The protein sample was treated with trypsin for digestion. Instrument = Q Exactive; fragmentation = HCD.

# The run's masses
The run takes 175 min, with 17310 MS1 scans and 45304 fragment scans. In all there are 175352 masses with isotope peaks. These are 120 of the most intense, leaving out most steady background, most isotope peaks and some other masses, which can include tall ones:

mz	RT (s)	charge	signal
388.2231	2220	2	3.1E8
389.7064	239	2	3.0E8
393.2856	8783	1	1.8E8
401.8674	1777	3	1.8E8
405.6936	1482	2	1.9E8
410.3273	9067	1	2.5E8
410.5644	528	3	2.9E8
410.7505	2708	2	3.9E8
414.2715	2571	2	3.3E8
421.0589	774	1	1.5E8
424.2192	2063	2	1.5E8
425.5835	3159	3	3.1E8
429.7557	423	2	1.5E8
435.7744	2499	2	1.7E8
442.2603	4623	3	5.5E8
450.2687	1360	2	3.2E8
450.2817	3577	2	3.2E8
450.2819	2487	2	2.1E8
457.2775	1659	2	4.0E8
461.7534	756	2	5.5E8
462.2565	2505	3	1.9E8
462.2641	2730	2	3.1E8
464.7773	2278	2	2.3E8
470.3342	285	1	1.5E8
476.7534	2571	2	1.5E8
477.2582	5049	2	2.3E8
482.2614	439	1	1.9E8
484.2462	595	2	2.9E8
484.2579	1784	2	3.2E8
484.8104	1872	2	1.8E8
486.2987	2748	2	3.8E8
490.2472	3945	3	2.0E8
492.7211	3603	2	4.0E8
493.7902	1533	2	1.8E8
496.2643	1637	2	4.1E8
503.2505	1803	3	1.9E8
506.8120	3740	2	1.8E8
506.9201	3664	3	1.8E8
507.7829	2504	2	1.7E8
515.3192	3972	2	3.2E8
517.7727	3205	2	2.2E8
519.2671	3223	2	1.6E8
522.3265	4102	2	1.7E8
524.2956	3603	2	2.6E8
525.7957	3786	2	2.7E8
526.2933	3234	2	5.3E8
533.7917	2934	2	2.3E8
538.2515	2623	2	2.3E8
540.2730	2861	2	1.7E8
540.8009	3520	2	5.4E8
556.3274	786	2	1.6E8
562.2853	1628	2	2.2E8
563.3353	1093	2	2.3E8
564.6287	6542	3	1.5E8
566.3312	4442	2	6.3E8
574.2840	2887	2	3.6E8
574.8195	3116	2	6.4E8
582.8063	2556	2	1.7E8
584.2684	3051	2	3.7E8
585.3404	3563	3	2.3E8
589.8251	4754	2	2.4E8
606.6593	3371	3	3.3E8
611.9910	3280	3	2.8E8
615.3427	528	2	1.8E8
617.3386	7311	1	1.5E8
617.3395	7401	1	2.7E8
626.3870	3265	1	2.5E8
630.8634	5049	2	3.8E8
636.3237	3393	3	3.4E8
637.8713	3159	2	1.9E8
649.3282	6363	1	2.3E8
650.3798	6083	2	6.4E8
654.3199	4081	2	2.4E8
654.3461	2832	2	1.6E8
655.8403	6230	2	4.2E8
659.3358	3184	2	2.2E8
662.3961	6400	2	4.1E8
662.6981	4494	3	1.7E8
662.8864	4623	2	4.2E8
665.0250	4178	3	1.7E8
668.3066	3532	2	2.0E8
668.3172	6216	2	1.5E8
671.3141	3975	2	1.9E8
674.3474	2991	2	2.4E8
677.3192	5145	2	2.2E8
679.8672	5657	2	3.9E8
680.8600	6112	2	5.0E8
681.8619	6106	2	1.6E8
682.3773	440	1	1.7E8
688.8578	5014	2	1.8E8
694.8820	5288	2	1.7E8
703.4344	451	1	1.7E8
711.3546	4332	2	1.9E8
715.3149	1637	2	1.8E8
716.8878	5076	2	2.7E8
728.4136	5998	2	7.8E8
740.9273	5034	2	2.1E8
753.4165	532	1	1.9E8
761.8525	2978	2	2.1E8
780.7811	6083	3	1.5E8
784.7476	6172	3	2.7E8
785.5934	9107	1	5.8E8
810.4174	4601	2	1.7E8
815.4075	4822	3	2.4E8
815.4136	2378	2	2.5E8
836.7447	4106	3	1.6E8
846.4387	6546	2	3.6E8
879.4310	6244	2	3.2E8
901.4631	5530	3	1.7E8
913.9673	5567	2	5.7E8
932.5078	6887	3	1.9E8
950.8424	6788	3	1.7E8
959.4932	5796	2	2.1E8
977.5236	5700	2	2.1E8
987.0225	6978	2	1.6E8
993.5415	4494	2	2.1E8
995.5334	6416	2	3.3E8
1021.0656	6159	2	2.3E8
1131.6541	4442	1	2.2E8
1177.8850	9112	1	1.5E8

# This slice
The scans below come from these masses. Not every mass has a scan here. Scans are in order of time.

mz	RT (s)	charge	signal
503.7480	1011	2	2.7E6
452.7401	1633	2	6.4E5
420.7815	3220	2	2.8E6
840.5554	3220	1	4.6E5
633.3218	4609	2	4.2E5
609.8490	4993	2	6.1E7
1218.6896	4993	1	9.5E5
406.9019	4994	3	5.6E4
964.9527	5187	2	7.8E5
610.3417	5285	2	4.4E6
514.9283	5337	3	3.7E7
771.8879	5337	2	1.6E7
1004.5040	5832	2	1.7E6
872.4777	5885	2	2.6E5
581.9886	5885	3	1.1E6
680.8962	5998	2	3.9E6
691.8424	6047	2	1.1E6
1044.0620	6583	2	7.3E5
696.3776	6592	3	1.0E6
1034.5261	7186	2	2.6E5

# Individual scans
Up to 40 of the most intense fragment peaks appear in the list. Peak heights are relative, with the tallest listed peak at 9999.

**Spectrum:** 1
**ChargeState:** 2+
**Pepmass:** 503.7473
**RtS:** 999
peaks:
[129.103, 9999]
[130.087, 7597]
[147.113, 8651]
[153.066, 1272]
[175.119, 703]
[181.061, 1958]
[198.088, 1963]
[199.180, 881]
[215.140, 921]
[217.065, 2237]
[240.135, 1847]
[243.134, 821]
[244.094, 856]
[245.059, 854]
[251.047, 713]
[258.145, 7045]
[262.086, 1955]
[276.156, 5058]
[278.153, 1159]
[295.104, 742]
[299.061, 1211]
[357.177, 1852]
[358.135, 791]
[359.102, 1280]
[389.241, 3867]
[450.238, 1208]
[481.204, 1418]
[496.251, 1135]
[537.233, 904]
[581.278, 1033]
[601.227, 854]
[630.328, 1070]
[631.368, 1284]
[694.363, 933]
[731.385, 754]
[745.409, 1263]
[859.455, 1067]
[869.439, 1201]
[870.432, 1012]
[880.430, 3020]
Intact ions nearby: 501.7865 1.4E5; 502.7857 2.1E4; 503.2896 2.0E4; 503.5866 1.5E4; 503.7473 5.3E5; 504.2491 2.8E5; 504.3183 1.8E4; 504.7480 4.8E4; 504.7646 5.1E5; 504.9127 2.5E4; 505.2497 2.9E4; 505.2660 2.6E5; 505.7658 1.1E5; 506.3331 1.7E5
What each peak is: 129.103: y1-H2O+, 147.113: y1+, 130.087: y1-NH3+, 258.145: y2-H2O+, 276.156: y2+, 389.241: y3+, 198.088: b2-CH4SO+, 262.086: b2+, 357.177: int NEL, 631.368: y5+, 359.102: b3-NH3+, 745.409: y6+, 859.455: y7+, 215.140: int EL-CO, 244.094: int NE, 245.059: b2-NH3+, 601.227: b5-NH3+, 243.134: int EL, 358.135: int NNE
Proposed sequence: M(ox)NNELIEK (prob. 99%)

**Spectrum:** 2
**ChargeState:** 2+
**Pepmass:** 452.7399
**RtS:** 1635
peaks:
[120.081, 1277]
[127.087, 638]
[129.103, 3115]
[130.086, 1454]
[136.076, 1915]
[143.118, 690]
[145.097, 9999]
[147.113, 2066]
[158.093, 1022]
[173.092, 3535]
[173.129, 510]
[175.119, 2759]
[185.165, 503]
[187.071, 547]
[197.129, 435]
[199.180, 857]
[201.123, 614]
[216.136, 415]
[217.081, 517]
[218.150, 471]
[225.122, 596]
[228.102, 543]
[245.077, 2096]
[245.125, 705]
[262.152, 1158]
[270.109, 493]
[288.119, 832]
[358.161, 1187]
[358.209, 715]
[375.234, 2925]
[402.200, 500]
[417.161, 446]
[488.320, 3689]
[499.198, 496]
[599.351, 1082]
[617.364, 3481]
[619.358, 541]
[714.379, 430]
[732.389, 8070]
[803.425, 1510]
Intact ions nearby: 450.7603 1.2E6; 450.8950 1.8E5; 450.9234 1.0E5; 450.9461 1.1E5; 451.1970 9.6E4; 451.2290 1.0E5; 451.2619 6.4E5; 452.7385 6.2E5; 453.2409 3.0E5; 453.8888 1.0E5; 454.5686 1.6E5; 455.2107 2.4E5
What each peak is: 145.097: a2+, 732.389: y6+, 488.320: y4+, 173.092: b2+, 617.364: y5+, 375.234: y3+, 175.119: y1+, 245.077: int DE, 803.425: y7+, 358.161: int DEI, 262.152: y2+, 599.351: y5-H2O+, 158.093: y1-NH3+, 288.119: b3+, 358.209: y3-NH3+, 245.125: y2-NH3+, 201.123: int LS, 187.071: int AD, 217.081: int DE-CO, 173.129: int LS-CO, 270.109: b3-H2O+, 417.161: b4+, 714.379: y6-H2O+
Proposed sequence: TADEILSR (prob. 99%)

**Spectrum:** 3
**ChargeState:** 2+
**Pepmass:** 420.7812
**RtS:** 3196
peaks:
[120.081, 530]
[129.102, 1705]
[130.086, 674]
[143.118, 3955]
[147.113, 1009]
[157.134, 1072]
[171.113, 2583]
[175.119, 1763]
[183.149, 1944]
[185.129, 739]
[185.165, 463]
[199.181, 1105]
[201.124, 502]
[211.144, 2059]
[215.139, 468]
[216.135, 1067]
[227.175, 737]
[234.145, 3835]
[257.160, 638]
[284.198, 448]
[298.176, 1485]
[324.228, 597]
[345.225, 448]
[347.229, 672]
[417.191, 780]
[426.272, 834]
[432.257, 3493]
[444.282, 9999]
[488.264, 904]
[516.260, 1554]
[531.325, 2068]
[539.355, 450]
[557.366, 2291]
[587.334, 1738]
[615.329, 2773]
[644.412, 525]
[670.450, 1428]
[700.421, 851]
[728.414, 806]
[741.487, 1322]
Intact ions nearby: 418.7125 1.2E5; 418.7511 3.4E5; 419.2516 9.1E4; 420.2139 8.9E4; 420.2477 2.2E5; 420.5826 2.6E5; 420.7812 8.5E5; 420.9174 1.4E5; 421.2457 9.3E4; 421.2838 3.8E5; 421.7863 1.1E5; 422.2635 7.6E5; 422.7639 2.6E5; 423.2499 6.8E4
What each peak is: 444.282: y4+, 143.118: a2+, 234.145: y2+, 171.113: b2+, 557.366: y5+, 211.144: int LP, 183.149: int LP-CO, 129.102: y1-H2O+, 298.176: int PLS, 670.450: y6+, 741.487: y7+, 199.181: int IL-CO, 157.134: int AI-CO, 216.135: y2-H2O+, 147.113: y1+, 426.272: y4-H2O+, 185.129: int AI, 227.175: int IL, 130.086: y1-NH3+, 347.229: y3+, 324.228: int ILP, 201.124: int LS, 539.355: y5-H2O+, 284.198: b3+
Proposed sequence: VAILPLSK (prob. 99%)

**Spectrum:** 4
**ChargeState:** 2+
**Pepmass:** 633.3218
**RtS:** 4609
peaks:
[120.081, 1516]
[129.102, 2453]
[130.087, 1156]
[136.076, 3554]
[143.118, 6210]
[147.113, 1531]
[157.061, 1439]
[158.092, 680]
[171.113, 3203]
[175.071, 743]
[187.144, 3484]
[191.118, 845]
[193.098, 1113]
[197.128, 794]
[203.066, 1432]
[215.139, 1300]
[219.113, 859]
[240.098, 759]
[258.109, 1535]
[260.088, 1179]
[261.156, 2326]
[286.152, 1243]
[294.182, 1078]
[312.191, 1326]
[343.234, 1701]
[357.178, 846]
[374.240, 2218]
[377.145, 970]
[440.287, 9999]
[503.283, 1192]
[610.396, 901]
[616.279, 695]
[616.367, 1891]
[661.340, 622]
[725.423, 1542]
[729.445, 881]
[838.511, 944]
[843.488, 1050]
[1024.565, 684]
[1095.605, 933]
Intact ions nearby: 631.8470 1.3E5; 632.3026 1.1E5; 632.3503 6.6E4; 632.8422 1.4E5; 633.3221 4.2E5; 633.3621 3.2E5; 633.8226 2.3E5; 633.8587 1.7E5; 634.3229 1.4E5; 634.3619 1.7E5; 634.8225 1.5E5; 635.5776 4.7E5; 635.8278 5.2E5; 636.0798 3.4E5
What each peak is: 136.076: immonium Y, 129.102: y1-H2O+, 261.156: y3+, 374.240: y4+, 616.367: y6+, 147.113: y1+, 203.066: b2+, 503.283: y5+, 260.088: b3+, 130.087: y1-NH3+, 843.488: y8+, 729.445: y7+, 175.071: a2+
Proposed sequence: SDGYNLIELGGK (prob. 99%)
Further peaks fit a co-eluting peptide: AVADALDGLPPVK [z=2] - 171.113: b2+, 343.234: y3+, 357.178: b4+, 440.287: y4+, 610.396: y6+, 725.423: y7+, 1024.565: y10+, 1095.605: y11+

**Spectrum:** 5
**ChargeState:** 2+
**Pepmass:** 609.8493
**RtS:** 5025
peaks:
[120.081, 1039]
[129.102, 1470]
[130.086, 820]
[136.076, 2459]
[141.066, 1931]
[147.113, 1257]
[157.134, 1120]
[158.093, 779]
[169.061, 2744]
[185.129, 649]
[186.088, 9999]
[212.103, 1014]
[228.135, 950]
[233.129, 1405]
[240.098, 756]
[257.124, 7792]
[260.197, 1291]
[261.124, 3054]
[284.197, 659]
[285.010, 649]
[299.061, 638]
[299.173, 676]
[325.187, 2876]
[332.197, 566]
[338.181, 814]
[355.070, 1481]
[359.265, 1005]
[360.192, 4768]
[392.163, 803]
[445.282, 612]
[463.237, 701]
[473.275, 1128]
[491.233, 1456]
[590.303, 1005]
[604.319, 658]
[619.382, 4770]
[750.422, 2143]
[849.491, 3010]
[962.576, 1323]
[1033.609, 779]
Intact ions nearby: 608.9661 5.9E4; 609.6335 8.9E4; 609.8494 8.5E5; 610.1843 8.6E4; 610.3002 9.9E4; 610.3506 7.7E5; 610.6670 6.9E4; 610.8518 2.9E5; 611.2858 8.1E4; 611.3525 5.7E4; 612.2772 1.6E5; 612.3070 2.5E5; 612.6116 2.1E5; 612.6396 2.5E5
What each peak is: 186.088: b2+, 257.124: b3+, 619.382: y5+, 360.192: int PYV, 261.124: int PY, 849.491: y7+, 169.061: b2-NH3+, 136.076: immonium Y, 750.422: y6+, 129.102: y1-H2O+, 491.233: int VMPY, 233.129: int PY-CO, 962.576: y8+, 260.197: y2+, 147.113: y1+, 473.275: y8-NH3++, 157.134: int AI-CO, 359.265: y3+, 130.086: y1-NH3+, 392.163: int MPY, 158.093: a2+, 1033.609: y9+, 240.098: b3-NH3+, 299.173: int NAI, 284.197: int AIV, 185.129: int AI
Proposed sequence: ANAIVMPYVIK (prob. 99%)

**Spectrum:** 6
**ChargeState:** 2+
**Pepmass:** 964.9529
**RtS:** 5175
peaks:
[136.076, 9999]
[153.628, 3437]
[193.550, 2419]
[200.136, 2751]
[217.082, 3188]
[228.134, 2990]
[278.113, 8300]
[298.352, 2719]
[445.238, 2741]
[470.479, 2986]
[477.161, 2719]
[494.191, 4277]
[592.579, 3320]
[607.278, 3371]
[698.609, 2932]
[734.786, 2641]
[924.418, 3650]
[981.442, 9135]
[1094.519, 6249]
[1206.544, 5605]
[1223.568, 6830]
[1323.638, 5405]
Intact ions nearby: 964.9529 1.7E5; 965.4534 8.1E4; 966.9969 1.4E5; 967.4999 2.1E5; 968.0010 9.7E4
What each peak is: 136.076: immonium Y, 981.442: y9+, 278.113: int YN, 1223.568: y11+, 1094.519: y10+, 1206.544: y11-NH3+, 494.191: b4+, 924.418: y8+, 607.278: b5+, 217.082: b2+, 228.134: int NL, 477.161: b4-NH3+
Proposed sequence: TDYNLVELGGANRYETN (prob. 90%)

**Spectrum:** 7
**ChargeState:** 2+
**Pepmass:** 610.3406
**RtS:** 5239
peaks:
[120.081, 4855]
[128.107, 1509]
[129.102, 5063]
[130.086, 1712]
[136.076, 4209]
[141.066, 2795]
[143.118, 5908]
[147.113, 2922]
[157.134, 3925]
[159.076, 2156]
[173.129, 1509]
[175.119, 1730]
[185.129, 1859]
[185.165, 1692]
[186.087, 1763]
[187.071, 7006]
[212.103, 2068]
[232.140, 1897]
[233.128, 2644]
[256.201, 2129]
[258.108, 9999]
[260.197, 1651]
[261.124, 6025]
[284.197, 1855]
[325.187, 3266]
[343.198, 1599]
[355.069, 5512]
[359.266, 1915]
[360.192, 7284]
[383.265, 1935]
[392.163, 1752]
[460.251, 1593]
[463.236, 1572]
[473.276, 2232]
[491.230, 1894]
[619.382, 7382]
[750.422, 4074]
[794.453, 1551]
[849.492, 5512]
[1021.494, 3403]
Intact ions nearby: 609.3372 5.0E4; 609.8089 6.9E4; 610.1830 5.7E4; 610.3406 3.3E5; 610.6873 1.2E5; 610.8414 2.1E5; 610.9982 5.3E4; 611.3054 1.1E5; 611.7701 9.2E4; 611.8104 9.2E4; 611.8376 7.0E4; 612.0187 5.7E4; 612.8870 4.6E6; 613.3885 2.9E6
Compared with scan 5, this peptide measures about 0.98 Da heavier. Recurring here: that scan's y1+, y2+, y3+, y5+, y6+ and y7+. Shifted by that mass: scan 5's b2+ to 187.071, b3+ to 258.108.
What each peak is: 258.108: b3+, 619.382: y5+, 360.192: int PYV, 187.071: b2+, 849.492: y7+, 129.102: y1-H2O+, 136.076: immonium Y, 750.422: y6+, 147.113: y1+, 473.276: y8-NH3++, 159.076: a2+, 359.266: y3+, 491.230: int VMPY, 284.197: int AIV, 392.163: int MPY, 130.086: y1-NH3+, 260.197: y2+
Proposed sequence: AN(deam)AIVMPYVIK (prob. 99%)

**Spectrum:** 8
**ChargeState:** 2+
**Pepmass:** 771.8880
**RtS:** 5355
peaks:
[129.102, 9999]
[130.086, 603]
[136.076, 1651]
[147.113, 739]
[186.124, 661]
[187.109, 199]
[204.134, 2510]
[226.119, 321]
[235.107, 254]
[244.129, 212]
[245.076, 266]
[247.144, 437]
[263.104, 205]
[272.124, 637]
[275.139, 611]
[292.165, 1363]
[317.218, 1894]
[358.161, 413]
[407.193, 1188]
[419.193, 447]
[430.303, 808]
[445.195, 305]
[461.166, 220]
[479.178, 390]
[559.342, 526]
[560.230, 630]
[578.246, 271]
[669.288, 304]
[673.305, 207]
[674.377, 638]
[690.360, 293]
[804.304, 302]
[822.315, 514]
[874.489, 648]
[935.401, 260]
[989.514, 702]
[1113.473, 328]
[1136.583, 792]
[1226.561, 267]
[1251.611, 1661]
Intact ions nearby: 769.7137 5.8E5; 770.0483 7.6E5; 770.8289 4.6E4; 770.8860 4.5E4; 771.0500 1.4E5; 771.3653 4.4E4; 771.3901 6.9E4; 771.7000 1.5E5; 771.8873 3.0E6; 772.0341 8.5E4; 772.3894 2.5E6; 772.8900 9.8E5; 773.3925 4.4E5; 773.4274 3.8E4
What each peak is: 129.102: y1-H2O+, 204.134: y2+, 317.218: y3+, 1251.611: y11+, 136.076: immonium Y, 292.165: b2+, 407.193: b3+, 430.303: y4+, 1136.583: y10+, 147.113: y1+, 989.514: y9+, 186.124: y2-H2O+, 874.489: y8+, 674.377: y6+, 275.139: b2-NH3+, 130.086: y1-NH3+, 559.342: y5+, 358.161: int DEI, 479.178: int DFDT, 1113.473: b9+, 445.195: int TVDE, 669.288: b5+, 690.360: y12++, 1226.561: b10+, 245.076: int DE, 235.107: int DF-CO, 244.129: int KD, 263.104: int DF, 187.109: y2-NH3+
Proposed sequence: YKDFDTVDEILGK (prob. 99%)

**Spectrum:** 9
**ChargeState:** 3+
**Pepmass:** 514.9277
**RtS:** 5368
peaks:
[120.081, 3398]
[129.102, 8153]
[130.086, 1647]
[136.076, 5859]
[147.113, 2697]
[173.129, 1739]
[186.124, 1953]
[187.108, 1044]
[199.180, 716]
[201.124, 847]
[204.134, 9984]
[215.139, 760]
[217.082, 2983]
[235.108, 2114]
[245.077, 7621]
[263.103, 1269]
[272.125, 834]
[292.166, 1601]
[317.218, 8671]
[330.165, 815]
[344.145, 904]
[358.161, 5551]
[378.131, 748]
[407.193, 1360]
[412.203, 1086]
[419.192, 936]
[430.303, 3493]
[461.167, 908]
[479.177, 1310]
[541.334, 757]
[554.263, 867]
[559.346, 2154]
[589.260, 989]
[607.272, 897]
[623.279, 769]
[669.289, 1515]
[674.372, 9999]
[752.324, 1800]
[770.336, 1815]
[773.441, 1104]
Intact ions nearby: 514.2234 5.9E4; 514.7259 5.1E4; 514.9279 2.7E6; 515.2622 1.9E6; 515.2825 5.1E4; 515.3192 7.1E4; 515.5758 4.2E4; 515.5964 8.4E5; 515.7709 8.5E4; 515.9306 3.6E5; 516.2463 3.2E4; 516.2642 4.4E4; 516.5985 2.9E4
The same neutral mass as scan 8, at another charge and at about the same time. The peaks in common include scan 8's b3+, b5+, y1+, y2+, y3+, y4+, y5+ and y6+.
What each peak is: 674.372: y6+, 204.134: y2+, 317.218: y3+, 129.102: y1-H2O+, 245.077: int DE, 136.076: immonium Y, 358.161: int DEI, 430.303: y4+, 120.081: immonium F, 217.082: int DT, 147.113: y1+, 559.346: y5+, 235.108: int DF-CO, 186.124: y2-H2O+, 770.336: b6+, 752.324: b6-H2O+, 173.129: int TV-CO, 130.086: y1-NH3+, 292.166: b2+, 669.289: b5+, 407.193: b3+, 479.177: int DFDT, 263.103: int DF, 773.441: y7+, 187.108: y2-NH3+, 344.145: int VDE, 554.263: b4+, 201.124: int TV, 541.334: y5-H2O+, 378.131: int DFD
Proposed sequence: YKDFDTVDEILGK (prob. 99%)

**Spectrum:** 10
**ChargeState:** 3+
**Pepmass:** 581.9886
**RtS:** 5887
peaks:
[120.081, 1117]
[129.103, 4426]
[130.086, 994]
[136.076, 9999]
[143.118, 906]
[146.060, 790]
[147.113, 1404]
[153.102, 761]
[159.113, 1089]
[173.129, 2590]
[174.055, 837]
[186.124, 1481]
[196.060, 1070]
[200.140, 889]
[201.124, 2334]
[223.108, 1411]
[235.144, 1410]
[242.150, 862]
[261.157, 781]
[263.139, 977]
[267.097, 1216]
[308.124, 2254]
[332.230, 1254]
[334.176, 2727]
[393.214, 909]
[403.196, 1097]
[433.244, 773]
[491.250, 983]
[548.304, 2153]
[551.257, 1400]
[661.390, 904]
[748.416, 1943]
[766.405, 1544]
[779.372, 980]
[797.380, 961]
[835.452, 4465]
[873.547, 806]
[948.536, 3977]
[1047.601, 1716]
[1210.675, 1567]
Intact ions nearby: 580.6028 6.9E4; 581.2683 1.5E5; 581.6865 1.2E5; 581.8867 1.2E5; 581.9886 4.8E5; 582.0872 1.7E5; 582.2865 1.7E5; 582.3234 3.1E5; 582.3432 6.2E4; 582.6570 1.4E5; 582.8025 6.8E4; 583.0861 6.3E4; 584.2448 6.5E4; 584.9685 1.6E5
What each peak is: 136.076: immonium Y, 835.452: y8+, 129.103: y1-H2O+, 948.536: y9+, 334.176: int YGL, 173.129: a2+, 201.124: b2+, 308.124: int SYG, 548.304: y5+, 748.416: y7+, 1047.601: y10+, 1210.675: y11+, 186.124: int GK, 235.144: int YV-CO, 147.113: y1+, 332.230: y3+, 403.196: b4-H2O+, 130.086: y1-NH3+, 263.139: int YV, 661.390: y6+, 433.244: int GLYV
Proposed sequence: LSYGLYVISSISEGKK (prob. 99%)

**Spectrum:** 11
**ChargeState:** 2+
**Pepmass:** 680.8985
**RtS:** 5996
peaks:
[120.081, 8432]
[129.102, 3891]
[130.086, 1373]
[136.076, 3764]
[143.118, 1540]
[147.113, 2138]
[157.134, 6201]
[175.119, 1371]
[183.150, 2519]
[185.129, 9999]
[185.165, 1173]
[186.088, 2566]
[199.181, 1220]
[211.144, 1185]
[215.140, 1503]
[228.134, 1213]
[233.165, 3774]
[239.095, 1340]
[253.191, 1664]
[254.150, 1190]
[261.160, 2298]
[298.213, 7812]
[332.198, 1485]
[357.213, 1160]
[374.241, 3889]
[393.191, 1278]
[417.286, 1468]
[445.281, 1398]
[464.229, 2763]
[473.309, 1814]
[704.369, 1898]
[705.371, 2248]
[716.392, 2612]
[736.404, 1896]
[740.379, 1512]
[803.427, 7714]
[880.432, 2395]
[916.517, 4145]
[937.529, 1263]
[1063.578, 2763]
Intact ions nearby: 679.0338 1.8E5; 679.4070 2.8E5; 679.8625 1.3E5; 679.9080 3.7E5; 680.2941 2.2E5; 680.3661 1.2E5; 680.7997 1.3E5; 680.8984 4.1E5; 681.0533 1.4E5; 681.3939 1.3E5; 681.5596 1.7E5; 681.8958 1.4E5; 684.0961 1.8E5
What each peak is: 185.129: b2+, 120.081: immonium F, 298.213: b3+, 803.427: y8+, 157.134: a2+, 916.517: y9+, 129.102: y1-H2O+, 374.241: y3+, 233.165: int LF-CO, 1063.578: y10+, 716.392: y7+, 261.160: int LF, 147.113: y1+, 473.309: y4+, 417.286: a4+, 445.281: b4+, 130.086: y1-NH3+, 228.134: int NL, 357.213: y3-NH3+
Proposed sequence: ALLFISGGEVNLK (prob. 99%)

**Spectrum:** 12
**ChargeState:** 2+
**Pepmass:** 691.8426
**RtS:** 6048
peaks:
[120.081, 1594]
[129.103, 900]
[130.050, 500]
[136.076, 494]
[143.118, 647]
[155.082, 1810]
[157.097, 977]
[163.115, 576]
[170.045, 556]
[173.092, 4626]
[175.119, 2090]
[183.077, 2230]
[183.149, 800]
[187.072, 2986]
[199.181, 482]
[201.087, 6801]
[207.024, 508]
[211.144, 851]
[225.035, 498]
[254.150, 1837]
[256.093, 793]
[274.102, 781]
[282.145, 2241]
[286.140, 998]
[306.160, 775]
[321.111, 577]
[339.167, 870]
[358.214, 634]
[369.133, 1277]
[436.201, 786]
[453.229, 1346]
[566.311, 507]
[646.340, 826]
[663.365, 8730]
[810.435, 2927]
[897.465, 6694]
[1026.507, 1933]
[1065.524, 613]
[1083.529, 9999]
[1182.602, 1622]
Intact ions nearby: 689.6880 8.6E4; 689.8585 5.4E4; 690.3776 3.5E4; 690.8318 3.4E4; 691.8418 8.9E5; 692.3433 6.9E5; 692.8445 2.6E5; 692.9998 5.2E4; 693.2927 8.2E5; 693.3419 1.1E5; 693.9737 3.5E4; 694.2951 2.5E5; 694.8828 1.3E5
What each peak is: 1083.529: y9+, 663.365: y5+, 201.087: b2+, 897.465: y7+, 173.092: a2+, 187.072: int GE, 810.435: y6+, 282.145: b3-H2O+, 183.077: b2-H2O+, 175.119: y1+, 1026.507: y8+, 1182.602: y10+, 120.081: immonium F, 453.229: y3+, 286.140: int VGE, 157.097: int VG, 129.103: int VG-CO, 339.167: b4-H2O+, 211.144: int PI, 646.340: y5-NH3+, 183.149: int PI-CO, 256.093: int GES-H2O, 436.201: y3-NH3+, 274.102: int GES, 306.160: y2+, 358.214: int FPI, 1065.524: y9-H2O+, 566.311: y4+
Proposed sequence: EAVGESFPIFMR (prob. 99%)

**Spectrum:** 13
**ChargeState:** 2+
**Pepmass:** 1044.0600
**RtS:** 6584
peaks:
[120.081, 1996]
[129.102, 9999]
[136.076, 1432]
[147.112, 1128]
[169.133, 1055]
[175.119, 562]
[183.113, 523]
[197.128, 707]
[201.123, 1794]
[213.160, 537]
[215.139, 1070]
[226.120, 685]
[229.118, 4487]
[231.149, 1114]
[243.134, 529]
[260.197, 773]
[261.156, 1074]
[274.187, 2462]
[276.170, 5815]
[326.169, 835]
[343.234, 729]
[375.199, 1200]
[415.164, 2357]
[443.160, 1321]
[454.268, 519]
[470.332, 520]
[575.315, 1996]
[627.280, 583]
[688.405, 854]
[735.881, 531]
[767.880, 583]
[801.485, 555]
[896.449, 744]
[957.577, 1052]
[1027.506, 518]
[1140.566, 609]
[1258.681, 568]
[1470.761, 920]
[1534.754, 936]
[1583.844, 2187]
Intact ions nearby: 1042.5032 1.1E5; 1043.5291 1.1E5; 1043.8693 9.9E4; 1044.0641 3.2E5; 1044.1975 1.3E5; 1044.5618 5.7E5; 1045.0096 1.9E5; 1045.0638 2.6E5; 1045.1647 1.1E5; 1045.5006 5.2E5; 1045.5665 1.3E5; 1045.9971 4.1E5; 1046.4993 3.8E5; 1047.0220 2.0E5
What each peak is: 129.102: y1-H2O+, 229.118: b2+, 1583.844: y14+, 120.081: immonium F, 575.315: y5+, 201.123: a2+, 375.199: y3+, 147.112: y1+, 261.156: y2+, 957.577: y9+, 688.405: y6+, 326.169: int PVE, 627.280: int PVEWD, 1258.681: y11+, 801.485: y7+, 454.268: int KPVE
Proposed sequence: VEFKPVEWDGVILSLNNK (prob. 99%)

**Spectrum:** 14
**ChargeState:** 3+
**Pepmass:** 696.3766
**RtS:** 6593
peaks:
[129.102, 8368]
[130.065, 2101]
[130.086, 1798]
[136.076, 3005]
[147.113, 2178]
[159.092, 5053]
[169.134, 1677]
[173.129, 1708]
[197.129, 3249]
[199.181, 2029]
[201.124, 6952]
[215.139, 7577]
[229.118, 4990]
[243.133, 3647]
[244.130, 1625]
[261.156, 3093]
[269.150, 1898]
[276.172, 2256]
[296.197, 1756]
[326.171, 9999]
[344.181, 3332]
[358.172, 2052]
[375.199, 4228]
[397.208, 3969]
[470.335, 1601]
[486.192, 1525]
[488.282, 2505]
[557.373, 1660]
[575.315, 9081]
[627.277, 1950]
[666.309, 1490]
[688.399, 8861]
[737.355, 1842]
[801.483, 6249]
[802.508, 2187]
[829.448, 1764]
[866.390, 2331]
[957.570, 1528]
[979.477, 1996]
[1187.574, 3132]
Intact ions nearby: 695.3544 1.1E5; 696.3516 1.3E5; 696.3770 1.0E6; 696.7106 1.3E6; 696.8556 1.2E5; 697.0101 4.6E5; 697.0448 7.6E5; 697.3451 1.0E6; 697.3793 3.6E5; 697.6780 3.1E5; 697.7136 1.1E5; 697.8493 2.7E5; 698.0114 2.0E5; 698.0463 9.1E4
Same neutral mass as scan 13, in a different charge state and at about the same time. Recurring here: that scan's b2+, y1+, y2+, y3+, y5+, y6+, y7+ and y9+.
What each peak is: 326.171: int PVE, 575.315: y5+, 688.399: y6+, 129.102: y1-H2O+, 201.124: a2+, 801.483: y7+, 159.092: immonium W, 229.118: b2+, 375.199: y3+, 197.129: int PV, 1187.574: b10+, 261.156: y2+, 488.282: y4+, 276.172: int FK, 147.113: y1+, 358.172: b3-H2O+, 627.277: int PVEWD, 130.086: y1-NH3+, 829.448: b7+, 169.134: int PV-CO, 244.130: y2-NH3+, 957.570: y9+
Proposed sequence: VEFKPVEWDGVILSLNNK (prob. 99%)

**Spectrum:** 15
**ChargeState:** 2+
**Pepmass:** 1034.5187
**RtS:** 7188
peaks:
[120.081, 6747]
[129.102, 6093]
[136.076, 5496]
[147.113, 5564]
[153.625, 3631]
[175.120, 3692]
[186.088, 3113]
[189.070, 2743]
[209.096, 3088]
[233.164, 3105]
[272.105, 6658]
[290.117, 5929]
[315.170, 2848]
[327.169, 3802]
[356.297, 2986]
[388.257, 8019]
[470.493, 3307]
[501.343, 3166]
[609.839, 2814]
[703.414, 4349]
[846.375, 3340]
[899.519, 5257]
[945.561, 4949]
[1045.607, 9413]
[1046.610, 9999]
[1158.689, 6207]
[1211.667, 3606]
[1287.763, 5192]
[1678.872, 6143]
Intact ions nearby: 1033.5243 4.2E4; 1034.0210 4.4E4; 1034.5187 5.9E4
What each peak is: 1046.610: y11+ 13C, 1045.607: y11+, 388.257: y4+, 272.105: b3-H2O+, 1158.689: y12+, 129.102: y1-H2O+, 290.117: b3+, 147.113: y1+, 703.414: y7+, 501.343: y5+, 189.070: b2+
Proposed sequence: GMTVGSSC(cam)GAITGALMALGAIK with an M+2 precursor (prob. 90%)

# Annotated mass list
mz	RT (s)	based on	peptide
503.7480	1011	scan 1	M(ox)NNELIEK
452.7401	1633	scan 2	TADEILSR
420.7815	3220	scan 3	VAILPLSK
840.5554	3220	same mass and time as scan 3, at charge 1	VAILPLSK
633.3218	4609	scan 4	SDGYNLIELGGK
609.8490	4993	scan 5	ANAIVMPYVIK
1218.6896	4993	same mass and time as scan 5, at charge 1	ANAIVMPYVIK
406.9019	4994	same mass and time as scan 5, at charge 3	ANAIVMPYVIK
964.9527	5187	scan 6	TDYNLVELGGANRYETN
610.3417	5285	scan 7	AN(deam)AIVMPYVIK
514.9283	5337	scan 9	YKDFDTVDEILGK
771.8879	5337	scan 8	YKDFDTVDEILGK
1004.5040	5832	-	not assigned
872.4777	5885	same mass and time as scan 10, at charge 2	LSYGLYVISSISEGKK
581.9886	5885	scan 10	LSYGLYVISSISEGKK
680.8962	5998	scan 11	ALLFISGGEVNLK
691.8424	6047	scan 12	EAVGESFPIFMR
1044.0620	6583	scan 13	VEFKPVEWDGVILSLNNK
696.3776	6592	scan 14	VEFKPVEWDGVILSLNNK
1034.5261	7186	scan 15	GMTVGSSC(cam)GAITGALMALGAIK with an M+2 precursor